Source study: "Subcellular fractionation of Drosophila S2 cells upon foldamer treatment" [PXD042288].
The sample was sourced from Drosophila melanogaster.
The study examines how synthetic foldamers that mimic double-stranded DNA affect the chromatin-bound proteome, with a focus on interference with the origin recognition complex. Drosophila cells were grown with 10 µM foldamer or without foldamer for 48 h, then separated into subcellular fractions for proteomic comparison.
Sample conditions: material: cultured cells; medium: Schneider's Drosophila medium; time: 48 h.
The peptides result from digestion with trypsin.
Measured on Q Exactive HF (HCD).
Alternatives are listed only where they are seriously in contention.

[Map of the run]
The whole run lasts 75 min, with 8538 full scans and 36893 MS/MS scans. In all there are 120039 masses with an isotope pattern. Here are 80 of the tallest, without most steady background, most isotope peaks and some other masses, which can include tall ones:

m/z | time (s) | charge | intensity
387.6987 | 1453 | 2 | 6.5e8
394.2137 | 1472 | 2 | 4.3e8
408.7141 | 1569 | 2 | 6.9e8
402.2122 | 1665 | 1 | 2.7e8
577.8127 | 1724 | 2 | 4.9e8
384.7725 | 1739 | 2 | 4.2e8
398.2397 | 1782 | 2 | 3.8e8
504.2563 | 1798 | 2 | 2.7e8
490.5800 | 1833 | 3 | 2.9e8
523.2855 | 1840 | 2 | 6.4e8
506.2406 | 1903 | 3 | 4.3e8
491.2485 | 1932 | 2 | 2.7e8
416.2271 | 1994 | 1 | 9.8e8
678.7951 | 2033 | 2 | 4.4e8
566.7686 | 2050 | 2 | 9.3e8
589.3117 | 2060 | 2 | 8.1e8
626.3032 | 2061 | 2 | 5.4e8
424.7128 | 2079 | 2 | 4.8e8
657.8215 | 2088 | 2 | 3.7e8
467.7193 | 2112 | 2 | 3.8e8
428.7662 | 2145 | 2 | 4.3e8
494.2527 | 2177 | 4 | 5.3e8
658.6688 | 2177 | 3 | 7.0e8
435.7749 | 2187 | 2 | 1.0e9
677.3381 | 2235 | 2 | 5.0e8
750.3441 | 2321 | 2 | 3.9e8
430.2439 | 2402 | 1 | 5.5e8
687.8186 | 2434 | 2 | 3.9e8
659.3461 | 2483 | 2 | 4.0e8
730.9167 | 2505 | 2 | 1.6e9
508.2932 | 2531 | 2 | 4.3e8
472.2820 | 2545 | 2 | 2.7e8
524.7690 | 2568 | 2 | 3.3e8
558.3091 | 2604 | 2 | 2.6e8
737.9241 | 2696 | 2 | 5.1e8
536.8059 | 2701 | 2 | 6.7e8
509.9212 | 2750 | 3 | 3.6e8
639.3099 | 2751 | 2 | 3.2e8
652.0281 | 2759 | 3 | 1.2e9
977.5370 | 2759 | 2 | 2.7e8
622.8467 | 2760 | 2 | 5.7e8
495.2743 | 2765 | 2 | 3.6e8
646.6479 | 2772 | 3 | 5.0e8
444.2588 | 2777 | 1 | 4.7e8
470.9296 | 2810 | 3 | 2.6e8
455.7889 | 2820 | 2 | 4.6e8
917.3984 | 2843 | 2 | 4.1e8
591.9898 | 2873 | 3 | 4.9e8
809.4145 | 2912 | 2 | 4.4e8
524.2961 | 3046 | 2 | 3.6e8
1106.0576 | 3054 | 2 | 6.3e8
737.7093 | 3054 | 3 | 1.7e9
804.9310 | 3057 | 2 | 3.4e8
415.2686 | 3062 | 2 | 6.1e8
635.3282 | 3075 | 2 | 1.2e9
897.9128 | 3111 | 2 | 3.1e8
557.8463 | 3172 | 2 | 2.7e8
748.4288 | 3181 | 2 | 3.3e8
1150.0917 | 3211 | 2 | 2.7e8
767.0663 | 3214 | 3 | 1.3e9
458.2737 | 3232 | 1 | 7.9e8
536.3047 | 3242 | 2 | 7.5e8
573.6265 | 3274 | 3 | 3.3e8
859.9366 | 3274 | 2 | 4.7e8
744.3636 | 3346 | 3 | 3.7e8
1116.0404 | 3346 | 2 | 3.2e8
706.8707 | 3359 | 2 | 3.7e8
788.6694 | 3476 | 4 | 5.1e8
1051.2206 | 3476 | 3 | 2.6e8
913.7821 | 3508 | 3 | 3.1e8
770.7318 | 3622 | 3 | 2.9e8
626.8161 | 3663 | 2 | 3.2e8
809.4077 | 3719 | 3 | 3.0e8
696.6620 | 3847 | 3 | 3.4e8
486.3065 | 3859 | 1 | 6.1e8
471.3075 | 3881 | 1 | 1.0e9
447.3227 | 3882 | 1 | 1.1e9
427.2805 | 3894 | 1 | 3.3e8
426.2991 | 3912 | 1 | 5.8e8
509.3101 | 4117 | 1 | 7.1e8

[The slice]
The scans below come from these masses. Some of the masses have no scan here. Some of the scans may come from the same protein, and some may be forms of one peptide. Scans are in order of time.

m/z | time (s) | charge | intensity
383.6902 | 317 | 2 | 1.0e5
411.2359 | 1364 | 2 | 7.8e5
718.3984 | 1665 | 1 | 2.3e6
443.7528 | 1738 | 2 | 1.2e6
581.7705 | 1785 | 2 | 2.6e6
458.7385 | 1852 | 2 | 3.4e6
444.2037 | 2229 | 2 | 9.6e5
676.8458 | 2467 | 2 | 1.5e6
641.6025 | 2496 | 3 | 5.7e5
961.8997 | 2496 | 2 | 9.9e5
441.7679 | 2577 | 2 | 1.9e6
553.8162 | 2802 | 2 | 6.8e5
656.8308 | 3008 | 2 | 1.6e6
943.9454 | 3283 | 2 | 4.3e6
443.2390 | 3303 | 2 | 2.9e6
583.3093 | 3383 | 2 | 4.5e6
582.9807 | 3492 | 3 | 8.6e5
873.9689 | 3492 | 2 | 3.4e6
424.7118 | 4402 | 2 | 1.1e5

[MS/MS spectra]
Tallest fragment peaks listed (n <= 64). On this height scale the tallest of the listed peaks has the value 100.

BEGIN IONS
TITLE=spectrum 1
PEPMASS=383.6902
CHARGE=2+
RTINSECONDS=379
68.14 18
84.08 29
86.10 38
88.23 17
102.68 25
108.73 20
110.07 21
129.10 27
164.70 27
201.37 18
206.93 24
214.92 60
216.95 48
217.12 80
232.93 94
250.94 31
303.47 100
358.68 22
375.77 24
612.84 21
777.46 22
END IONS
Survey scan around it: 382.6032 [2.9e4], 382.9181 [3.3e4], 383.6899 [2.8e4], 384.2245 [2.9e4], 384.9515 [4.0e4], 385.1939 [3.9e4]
Fragment annotation: no ion series assigned
Call: unknown

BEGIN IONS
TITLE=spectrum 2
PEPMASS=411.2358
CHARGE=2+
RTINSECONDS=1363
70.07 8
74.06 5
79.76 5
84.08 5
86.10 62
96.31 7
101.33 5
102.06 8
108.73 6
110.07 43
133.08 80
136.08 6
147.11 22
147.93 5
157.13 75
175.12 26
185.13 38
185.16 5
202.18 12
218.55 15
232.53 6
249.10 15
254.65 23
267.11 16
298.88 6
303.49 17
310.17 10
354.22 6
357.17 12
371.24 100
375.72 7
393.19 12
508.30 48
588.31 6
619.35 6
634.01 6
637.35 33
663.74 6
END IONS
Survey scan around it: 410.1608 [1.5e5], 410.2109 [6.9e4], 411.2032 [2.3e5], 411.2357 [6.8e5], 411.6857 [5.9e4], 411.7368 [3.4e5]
Fragment annotation: imm. P at 70.07 | imm. L/I at 86.10 | imm. E at 102.06 | imm. H at 110.07 | a(2)+ at 157.13 | y(1)+ at 175.12 | b(2)+ at 185.13 | internal EH-H2O at 249.10 | y(4)++ at 254.65 | internal EH at 267.11 | y(5)-H2O++ at 310.17 | y(3)-NH3+ at 354.22 | y(3)+ at 371.24 | y(6)++ at 375.72 | y(4)+ at 508.30 | y(5)+ at 637.35
Call: ALEHPVR - secure

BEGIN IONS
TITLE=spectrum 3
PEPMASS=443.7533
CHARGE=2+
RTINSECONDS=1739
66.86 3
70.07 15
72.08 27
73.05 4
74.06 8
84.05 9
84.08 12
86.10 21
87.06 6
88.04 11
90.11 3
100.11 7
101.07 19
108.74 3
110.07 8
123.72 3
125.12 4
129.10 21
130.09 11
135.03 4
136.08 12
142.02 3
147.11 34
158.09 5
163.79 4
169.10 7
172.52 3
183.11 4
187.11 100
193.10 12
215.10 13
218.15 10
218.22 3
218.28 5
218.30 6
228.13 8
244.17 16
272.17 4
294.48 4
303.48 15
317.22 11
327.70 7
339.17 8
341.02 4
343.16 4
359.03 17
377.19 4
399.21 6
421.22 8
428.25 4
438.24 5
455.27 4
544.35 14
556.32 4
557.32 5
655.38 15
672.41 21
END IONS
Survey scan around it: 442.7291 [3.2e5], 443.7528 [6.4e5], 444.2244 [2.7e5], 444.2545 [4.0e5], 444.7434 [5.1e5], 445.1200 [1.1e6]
Fragment annotation: imm. V at 72.08 | imm. Q-NH3 at 84.05 | imm. K-NH3 at 84.08 | a(1)+ at 88.04 | imm. Q at 101.07 | y(1)-H2O+ at 129.10 | y(1)-NH3+ at 130.09 | y(1)+ at 147.11 | a(2)+ at 187.11 | b(2)+ at 215.10 | y(2)+ at 218.15 | internal VQ at 228.13 | y(3)+ at 317.22 | b(3)+ at 343.16 | y(4)-NH3+ at 428.25 | y(5)+ at 544.35 | y(6)-NH3+ at 655.38 | y(6)+ at 672.41
Call: DVQVQVAK - secure

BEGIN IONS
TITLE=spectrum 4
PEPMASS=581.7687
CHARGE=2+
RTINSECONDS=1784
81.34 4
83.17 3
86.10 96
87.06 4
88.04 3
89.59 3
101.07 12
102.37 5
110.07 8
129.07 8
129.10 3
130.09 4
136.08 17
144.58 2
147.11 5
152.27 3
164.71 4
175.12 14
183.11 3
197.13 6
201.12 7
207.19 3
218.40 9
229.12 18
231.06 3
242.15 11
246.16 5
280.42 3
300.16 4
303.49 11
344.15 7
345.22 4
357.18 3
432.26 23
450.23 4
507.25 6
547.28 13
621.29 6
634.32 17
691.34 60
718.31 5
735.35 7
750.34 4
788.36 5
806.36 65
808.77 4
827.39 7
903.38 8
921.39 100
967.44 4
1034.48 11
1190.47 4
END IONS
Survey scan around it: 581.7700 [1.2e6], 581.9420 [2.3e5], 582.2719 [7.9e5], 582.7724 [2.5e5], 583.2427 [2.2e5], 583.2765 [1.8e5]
Fragment annotation: imm. L/I at 86.10 | imm. D at 88.04 | a(2)+ at 101.07 | b(2)+ at 129.07 | y(1)+ at 175.12 | internal LD-CO at 201.12 | internal LD at 229.12 | internal DD at 231.06 | b(3)+ at 242.15 | y(2)+ at 246.16 | internal ALD at 300.16 | internal LDD at 344.15 | y(3)+ at 345.22 | b(4)+ at 357.18 | y(4)+ at 432.26 | y(5)+ at 547.28 | y(6)+ at 634.32 | y(7)+ at 691.34 | y(8)-H2O+ at 788.36 | y(8)+ at 806.36 | y(9)-H2O+ at 903.38 | y(9)+ at 921.39 | y(10)+ at 1034.48
Call: GALDDGSDSVAR - secure

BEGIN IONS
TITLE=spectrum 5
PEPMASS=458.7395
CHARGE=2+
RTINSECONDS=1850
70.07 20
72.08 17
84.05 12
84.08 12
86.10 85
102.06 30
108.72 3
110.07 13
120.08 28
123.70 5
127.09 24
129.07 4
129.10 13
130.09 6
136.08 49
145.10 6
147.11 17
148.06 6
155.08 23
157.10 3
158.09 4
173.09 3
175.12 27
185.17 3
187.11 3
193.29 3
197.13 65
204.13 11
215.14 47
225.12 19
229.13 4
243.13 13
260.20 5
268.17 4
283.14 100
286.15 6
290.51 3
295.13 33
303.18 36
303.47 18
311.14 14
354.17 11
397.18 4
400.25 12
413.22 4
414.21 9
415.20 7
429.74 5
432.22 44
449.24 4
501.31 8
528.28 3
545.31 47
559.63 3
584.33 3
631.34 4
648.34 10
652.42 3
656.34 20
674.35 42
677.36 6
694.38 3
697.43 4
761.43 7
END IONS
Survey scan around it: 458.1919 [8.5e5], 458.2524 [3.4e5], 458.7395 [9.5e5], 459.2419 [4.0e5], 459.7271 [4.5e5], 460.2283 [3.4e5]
Fragment annotation: imm. E-H2O at 84.05 | imm. L/I at 86.10 | a(1)+ at 102.06 | y(1)-NH3+ at 158.09 | y(1)+ at 175.12 | a(2)+ at 215.14 | b(2)-H2O+ at 225.12 | b(2)+ at 243.13 | y(2)-NH3+ at 286.15 | y(2)+ at 303.18 | b(3)-H2O+ at 354.17 | y(3)-H2O+ at 414.21 | y(3)-NH3+ at 415.20 | y(3)+ at 432.22 | y(4)-NH3+ at 528.28 | y(4)+ at 545.31 | y(5)-H2O+ at 656.34 | y(5)+ at 674.35
Call: ELEIEQR - secure

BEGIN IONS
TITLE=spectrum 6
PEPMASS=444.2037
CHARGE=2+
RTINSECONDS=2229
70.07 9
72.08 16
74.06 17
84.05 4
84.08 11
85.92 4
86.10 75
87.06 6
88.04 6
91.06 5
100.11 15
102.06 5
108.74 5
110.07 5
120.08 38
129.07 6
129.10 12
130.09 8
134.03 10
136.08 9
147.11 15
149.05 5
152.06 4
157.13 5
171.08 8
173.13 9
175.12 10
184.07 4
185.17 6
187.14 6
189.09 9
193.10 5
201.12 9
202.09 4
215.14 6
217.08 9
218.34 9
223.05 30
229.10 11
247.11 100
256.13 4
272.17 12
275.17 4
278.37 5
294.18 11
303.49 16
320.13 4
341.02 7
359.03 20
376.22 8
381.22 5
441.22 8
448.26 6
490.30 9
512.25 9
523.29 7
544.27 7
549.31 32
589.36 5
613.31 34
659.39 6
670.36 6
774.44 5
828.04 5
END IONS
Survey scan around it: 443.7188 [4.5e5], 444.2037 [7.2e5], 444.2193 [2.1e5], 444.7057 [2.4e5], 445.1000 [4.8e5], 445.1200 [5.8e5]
Fragment annotation: imm. T at 74.06 | imm. K-NH3 at 84.08 | imm. L/I at 86.10 | imm. F at 120.08 | y(1)-H2O+ at 129.10 | y(1)-NH3+ at 130.09 | a(1)+ at 134.03 | y(1)+ at 147.11 | internal IT-CO at 187.14 | internal IT at 215.14 | a(2)+ at 247.11 | y(2)+ at 294.18 | internal TAM[+15.9949] at 320.13 | y(3)+ at 441.22 | y(4)-CH4SO+ at 448.26 | y(4)+ at 512.25 | y(5)-CH4SO+ at 549.31 | y(5)+ at 613.31
Call: C[+58.0055]ITAM[+15.9949]FK - probable
Likely also present: TDFFTGAK (2+, m/z 443.72): b(2)+ at 217.08 | y(3)+ at 275.17 | y(4)+ at 376.22 | y(5)+ at 523.29 | y(6)+ at 670.36

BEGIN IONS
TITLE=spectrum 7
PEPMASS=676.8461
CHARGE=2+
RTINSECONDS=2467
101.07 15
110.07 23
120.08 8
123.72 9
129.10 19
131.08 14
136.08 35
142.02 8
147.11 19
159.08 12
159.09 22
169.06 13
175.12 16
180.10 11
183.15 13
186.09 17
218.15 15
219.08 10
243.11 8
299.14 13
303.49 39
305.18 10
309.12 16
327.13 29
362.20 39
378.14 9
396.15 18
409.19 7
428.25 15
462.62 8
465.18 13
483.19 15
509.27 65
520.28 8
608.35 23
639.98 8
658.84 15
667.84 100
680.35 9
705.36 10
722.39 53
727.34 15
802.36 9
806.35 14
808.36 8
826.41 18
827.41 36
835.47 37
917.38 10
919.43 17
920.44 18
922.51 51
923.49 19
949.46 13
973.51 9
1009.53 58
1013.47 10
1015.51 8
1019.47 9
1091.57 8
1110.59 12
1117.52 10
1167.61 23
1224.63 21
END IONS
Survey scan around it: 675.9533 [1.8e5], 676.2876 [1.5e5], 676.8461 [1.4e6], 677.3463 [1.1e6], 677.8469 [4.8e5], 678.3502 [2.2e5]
Fragment annotation: a(1)+ at 101.07 | imm. F at 120.08 | y(1)-H2O+ at 129.10 | internal GT-CO at 131.08 | y(1)+ at 147.11 | internal GT at 159.08 | b(2)-NH3+ at 169.06 | b(2)+ at 186.09 | y(2)+ at 218.15 | b(3)+ at 243.11 | y(3)+ at 305.18 | b(4)-NH3+ at 327.13 | y(4)+ at 362.20 | y(5)+ at 509.27 | y(6)+ at 608.35 | p-H2O++ at 667.84 | y(7)-NH3+ at 705.36 | y(7)+ at 722.39 | b(8)-H2O+ at 727.34 | b(9)-H2O+ at 826.41 | b(9)-NH3+ at 827.41 | y(8)+ at 835.47 | y(9)+ at 922.51 | y(10)+ at 1009.53 | y(11)+ at 1110.59 | b(12)-H2O+ at 1117.52 | y(12)+ at 1167.61 | y(13)+ at 1224.63
Call: QGGTSSLNVFGSAK - secure

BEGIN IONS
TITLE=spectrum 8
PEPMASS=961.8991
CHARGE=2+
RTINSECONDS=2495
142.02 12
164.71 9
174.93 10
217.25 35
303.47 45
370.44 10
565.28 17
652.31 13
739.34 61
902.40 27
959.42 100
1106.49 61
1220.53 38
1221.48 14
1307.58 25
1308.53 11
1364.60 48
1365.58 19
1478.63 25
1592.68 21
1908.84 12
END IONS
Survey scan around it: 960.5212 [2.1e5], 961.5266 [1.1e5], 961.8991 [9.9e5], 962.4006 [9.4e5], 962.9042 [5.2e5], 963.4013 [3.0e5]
Fragment annotation: y(5)+ at 652.31 | y(6)+ at 739.34 | y(7)+ at 902.40 | y(8)+ at 959.42 | y(9)+ at 1106.49 | y(10)+ at 1220.53 | y(11)+ at 1307.58 | y(12)+ at 1364.60 | y(13)+ at 1478.63 | y(14)+ at 1592.68
Call: DSQNNGSNFGYSSNFER - secure

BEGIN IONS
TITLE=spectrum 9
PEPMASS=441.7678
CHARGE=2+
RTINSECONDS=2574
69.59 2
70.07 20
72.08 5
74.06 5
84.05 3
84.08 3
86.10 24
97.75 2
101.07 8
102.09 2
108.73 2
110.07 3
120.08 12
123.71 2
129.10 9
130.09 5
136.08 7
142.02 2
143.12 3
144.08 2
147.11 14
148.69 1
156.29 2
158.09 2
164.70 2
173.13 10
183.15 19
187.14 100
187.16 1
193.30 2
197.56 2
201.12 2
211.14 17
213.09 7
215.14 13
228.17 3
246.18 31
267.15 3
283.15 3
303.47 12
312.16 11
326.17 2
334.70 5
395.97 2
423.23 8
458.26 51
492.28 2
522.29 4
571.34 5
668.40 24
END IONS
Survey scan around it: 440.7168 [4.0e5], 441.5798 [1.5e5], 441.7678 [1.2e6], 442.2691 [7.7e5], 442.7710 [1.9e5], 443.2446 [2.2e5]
Fragment annotation: imm. P at 70.07 | imm. V at 72.08 | a(1)+ at 74.06 | imm. K-NH3 at 84.08 | imm. L/I at 86.10 | y(1)-H2O+ at 129.10 | y(1)-NH3+ at 130.09 | y(1)+ at 147.11 | internal LP-CO at 183.15 | a(2)+ at 187.14 | internal LP at 211.14 | internal PD at 213.09 | b(2)+ at 215.14 | y(2)-H2O+ at 228.17 | y(2)+ at 246.18 | internal PDV at 312.16 | internal LPD at 326.17 | y(6)++ at 334.70 | internal PLPD at 423.23 | y(4)+ at 458.26 | internal PLPDV at 522.29 | y(5)+ at 571.34 | y(6)+ at 668.40
Call: TLPLPDVK - secure

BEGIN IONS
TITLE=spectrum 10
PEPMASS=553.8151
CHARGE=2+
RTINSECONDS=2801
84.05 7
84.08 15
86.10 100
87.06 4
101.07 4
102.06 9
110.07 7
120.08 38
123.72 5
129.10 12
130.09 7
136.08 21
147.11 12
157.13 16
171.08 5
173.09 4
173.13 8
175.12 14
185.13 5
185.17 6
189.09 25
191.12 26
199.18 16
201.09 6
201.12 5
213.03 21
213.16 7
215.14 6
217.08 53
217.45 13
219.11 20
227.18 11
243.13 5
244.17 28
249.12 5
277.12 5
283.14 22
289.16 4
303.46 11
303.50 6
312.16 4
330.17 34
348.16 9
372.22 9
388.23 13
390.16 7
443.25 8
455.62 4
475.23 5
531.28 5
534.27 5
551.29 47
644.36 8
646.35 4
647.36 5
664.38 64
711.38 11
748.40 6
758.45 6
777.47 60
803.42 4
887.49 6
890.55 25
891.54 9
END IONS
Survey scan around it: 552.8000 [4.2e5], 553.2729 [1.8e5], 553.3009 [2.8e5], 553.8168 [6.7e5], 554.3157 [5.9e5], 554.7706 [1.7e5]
Fragment annotation: imm. E-H2O at 84.05 | imm. L/I at 86.10 | imm. N at 87.06 | imm. E at 102.06 | imm. Y at 136.08 | y(1)+ at 175.12 | a(2)+ at 189.09 | internal IL-CO at 199.18 | internal EI-CO at 215.14 | b(2)+ at 217.08 | internal IL at 227.18 | internal EI at 243.13 | y(2)+ at 289.16 | b(3)-H2O+ at 312.16 | b(3)+ at 330.17 | y(3)+ at 388.23 | b(4)+ at 443.25 | y(4)-NH3+ at 534.27 | y(4)+ at 551.29 | y(5)-NH3+ at 647.36 | y(5)+ at 664.38 | y(6)+ at 777.47 | y(7)+ at 890.55
Call: SEILLYVNR - secure

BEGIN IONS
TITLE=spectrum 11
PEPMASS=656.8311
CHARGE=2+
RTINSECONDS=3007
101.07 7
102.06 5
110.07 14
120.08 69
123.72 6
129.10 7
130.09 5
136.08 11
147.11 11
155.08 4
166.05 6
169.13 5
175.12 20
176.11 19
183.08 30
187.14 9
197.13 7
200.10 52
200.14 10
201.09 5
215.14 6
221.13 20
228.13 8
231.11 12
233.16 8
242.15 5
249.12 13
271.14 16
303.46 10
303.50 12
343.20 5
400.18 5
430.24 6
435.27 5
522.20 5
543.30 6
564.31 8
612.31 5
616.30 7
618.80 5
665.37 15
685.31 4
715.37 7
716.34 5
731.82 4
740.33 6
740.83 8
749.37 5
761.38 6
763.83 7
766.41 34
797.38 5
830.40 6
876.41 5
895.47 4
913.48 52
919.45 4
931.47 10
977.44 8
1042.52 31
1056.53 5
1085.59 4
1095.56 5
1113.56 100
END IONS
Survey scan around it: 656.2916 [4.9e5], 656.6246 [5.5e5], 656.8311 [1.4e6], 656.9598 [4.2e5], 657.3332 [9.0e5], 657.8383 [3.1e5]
Fragment annotation: imm. Q at 101.07 | imm. E at 102.06 | imm. F at 120.08 | y(1)+ at 175.12 | b(2)-NH3+ at 183.08 | b(2)+ at 200.10 | internal AE at 201.09 | internal FT-CO at 221.13 | internal FT-H2O at 231.11 | internal FT at 249.12 | b(3)+ at 271.14 | b(4)+ at 400.18 | y(3)+ at 435.27 | y(10)-H2O++ at 612.31 | y(5)+ at 665.37 | y(6)+ at 766.41 | y(7)-H2O+ at 895.47 | y(7)+ at 913.48 | y(8)+ at 1042.52 | y(9)-H2O+ at 1095.56 | y(9)+ at 1113.56
Call: AQAEFTTEFLR - secure

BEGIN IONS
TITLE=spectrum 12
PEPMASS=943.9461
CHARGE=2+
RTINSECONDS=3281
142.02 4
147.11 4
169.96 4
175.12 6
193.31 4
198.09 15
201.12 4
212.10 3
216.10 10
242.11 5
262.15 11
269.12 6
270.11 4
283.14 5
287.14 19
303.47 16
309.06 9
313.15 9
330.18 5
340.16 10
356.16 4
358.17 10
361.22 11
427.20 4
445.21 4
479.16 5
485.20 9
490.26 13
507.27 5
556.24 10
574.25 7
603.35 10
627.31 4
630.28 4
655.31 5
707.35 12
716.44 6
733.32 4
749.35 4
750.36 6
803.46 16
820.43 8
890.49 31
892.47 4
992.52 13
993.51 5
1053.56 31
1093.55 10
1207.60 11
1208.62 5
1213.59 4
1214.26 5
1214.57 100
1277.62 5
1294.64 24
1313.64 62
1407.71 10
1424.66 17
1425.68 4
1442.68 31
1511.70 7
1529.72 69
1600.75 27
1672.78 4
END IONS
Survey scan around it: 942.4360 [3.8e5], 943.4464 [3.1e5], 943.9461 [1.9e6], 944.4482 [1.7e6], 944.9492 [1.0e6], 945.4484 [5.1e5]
Fragment annotation: no ion series assigned
Call: unknown

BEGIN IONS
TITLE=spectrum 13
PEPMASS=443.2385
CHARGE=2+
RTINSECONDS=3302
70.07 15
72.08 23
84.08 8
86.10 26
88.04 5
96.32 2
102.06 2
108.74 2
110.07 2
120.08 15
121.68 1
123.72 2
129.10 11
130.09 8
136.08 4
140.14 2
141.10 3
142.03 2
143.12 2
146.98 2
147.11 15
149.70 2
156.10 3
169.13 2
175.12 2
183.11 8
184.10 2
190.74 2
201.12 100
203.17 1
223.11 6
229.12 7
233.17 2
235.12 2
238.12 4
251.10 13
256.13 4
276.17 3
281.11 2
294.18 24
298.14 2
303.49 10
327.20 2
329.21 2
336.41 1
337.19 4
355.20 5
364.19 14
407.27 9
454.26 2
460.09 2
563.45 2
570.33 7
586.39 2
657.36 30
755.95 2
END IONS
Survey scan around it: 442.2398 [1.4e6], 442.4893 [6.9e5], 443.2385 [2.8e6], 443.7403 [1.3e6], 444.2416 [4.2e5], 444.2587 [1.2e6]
Fragment annotation: imm. K-NH3 at 84.08 | imm. L/I at 86.10 | a(1)+ at 88.04 | imm. F at 120.08 | y(1)-H2O+ at 129.10 | y(1)-NH3+ at 130.09 | imm. Y at 136.08 | y(1)+ at 147.11 | a(2)+ at 201.12 | internal SY-CO at 223.11 | b(2)+ at 229.12 | internal SY at 251.10 | y(2)-H2O+ at 276.17 | y(2)+ at 294.18 | b(3)-H2O+ at 298.14 | internal LSY at 364.19 | y(3)+ at 407.27 | y(4)+ at 570.33 | y(5)+ at 657.36
Call: DLSYLFK - secure

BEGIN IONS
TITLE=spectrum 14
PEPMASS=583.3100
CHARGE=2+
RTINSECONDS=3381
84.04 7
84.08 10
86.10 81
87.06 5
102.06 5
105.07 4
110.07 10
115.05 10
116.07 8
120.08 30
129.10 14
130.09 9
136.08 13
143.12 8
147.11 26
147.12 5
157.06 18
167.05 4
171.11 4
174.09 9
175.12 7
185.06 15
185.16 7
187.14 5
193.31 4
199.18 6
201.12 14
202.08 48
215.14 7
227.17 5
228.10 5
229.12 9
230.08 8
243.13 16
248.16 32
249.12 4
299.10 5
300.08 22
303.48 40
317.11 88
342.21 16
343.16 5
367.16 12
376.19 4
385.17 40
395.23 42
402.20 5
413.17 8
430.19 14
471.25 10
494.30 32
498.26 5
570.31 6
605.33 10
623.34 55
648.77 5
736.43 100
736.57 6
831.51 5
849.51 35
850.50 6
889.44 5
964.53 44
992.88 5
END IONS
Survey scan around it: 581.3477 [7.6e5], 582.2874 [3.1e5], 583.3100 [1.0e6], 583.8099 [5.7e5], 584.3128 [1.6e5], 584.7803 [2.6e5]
Fragment annotation: imm. E-H2O at 84.04 | imm. K-NH3 at 84.08 | imm. L/I at 86.10 | imm. N at 87.06 | imm. E at 102.06 | imm. F at 120.08 | y(1)-H2O+ at 129.10 | y(1)-NH3+ at 130.09 | y(1)+ at 147.11 | a(2)+ at 174.09 | b(2)-NH3+ at 185.06 | internal LL-CO at 199.18 | internal DL-CO at 201.12 | b(2)+ at 202.08 | internal LE-CO at 215.14 | internal LL at 227.17 | internal DL at 229.12 | internal ND at 230.08 | internal LE at 243.13 | y(2)+ at 248.16 | internal FT at 249.12 | b(3)-H2O+ at 299.10 | b(3)-NH3+ at 300.08 | b(3)+ at 317.11 | internal NDL at 343.16 | internal EVF at 376.19 | y(3)+ at 395.23 | a(4)+ at 402.20 | b(4)-NH3+ at 413.17 | b(4)+ at 430.19 | internal DLLE at 471.25 | y(4)+ at 494.30 | y(5)-H2O+ at 605.33 | y(5)+ at 623.34 | y(6)+ at 736.43 | y(7)-H2O+ at 831.51 | y(7)+ at 849.51 | y(8)+ at 964.53
Call: SNDLLEVFTK - secure

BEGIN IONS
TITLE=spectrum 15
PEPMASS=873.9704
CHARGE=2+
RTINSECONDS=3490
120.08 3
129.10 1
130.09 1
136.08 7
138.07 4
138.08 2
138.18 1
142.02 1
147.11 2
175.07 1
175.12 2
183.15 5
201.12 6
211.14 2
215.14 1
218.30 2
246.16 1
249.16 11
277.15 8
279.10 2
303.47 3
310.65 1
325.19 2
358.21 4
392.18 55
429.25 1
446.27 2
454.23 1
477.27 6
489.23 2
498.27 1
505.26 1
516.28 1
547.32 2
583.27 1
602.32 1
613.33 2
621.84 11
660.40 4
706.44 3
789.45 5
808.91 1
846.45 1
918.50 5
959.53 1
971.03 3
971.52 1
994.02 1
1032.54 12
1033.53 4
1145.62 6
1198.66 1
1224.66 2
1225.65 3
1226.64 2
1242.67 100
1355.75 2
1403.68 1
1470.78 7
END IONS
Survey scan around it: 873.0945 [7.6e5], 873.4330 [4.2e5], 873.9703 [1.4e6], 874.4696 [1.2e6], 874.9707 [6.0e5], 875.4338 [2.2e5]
Fragment annotation: imm. Y at 136.08 | y(1)+ at 175.12 | internal IP-CO at 183.15 | internal TV at 201.12 | internal IP at 211.14 | internal LT at 215.14 | y(2)+ at 246.16 | a(2)+ at 249.16 | b(2)+ at 277.15 | internal YD at 279.10 | internal PLN at 325.19 | b(3)+ at 392.18 | y(4)-NH3+ at 429.25 | y(4)+ at 446.27 | internal PLNE at 454.23 | a(4)+ at 477.27 | internal YDIP at 489.23 | b(4)+ at 505.26 | y(5)+ at 547.32 | internal PLNEE at 583.27 | b(5)+ at 602.32 | y(11)-NH3++ at 613.33 | y(11)++ at 621.84 | y(6)+ at 660.40 | y(7)+ at 789.45 | y(14)-NH3++ at 808.91 | y(8)+ at 918.50 | y(9)+ at 1032.54 | y(10)+ at 1145.62 | y(11)-H2O+ at 1224.66 | y(11)-NH3+ at 1225.65 | y(11)+ at 1242.67 | y(12)+ at 1355.75 | y(13)+ at 1470.78
Call: LYDIPLNEELTTVAR - secure

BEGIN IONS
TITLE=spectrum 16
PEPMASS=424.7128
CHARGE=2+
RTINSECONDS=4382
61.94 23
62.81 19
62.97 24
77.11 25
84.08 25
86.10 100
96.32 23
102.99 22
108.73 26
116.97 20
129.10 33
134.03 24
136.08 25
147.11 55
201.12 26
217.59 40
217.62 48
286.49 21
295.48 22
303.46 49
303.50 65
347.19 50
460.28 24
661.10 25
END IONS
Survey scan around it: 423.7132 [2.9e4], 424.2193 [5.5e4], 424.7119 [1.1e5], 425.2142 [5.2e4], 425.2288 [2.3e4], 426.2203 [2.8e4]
Fragment annotation: no ion series assigned
Call: unidentified

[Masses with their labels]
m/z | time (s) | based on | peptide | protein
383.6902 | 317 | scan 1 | unknown | -
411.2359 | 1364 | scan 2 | ALEHPVR | TM9SF2
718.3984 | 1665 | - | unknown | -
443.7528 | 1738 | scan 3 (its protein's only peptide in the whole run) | DVQVQVAK | Thioredoxin-related transmembrane protein 1 (A0A0B4LHC9) (rests on one peptide)
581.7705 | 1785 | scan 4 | GALDDGSDSVAR | Mvd
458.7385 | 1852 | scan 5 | ELEIEQR | eIF4B
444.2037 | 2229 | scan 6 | C[+58.0055]ITAM[+15.9949]FK | Pax
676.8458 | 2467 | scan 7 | QGGTSSLNVFGSAK | eIF4B
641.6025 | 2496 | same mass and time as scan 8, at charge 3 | DSQNNGSNFGYSSNFER | eIF4B
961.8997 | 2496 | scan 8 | DSQNNGSNFGYSSNFER | eIF4B
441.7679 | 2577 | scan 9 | TLPLPDVK | eIF4B
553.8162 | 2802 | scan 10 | SEILLYVNR | TM9SF2
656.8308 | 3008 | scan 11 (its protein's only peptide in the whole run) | AQAEFTTEFLR | Scamp (rests on one peptide)
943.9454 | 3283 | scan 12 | unknown | -
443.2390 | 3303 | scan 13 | DLSYLFK | Mpi
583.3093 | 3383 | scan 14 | SNDLLEVFTK | Mpi
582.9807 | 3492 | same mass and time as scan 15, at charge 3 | LYDIPLNEELTTVAR | Mvd
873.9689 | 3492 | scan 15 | LYDIPLNEELTTVAR | Mvd
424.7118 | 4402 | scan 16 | unknown | -

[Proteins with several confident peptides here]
- Scans 2 and 10: 2 peptides of Transmembrane 9 superfamily member (TM9SF2, Q9VIK1). These scans cover residues 47-55 and 493-499 of its 659 residues.
- Scans 4 and 15: 2 peptides of Diphosphomevalonate decarboxylase (Mvd, Q9VXQ3). These scans cover residues 130-144 and 164-175 of its 388 residues.
- Scans 5, 7, 8 and 9: 4 peptides of Eukaryotic initiation factor 4B (eIF4B, Q7PLL3). These scans cover residues 188-204, 282-289, 306-319 and 327-333 of its 459 residues.
- Scans 13 and 14: 2 peptides of mannose-6-phosphate isomerase (Mpi, Q9VH77). These scans cover residues 69-75 and 196-205 of its 396 residues.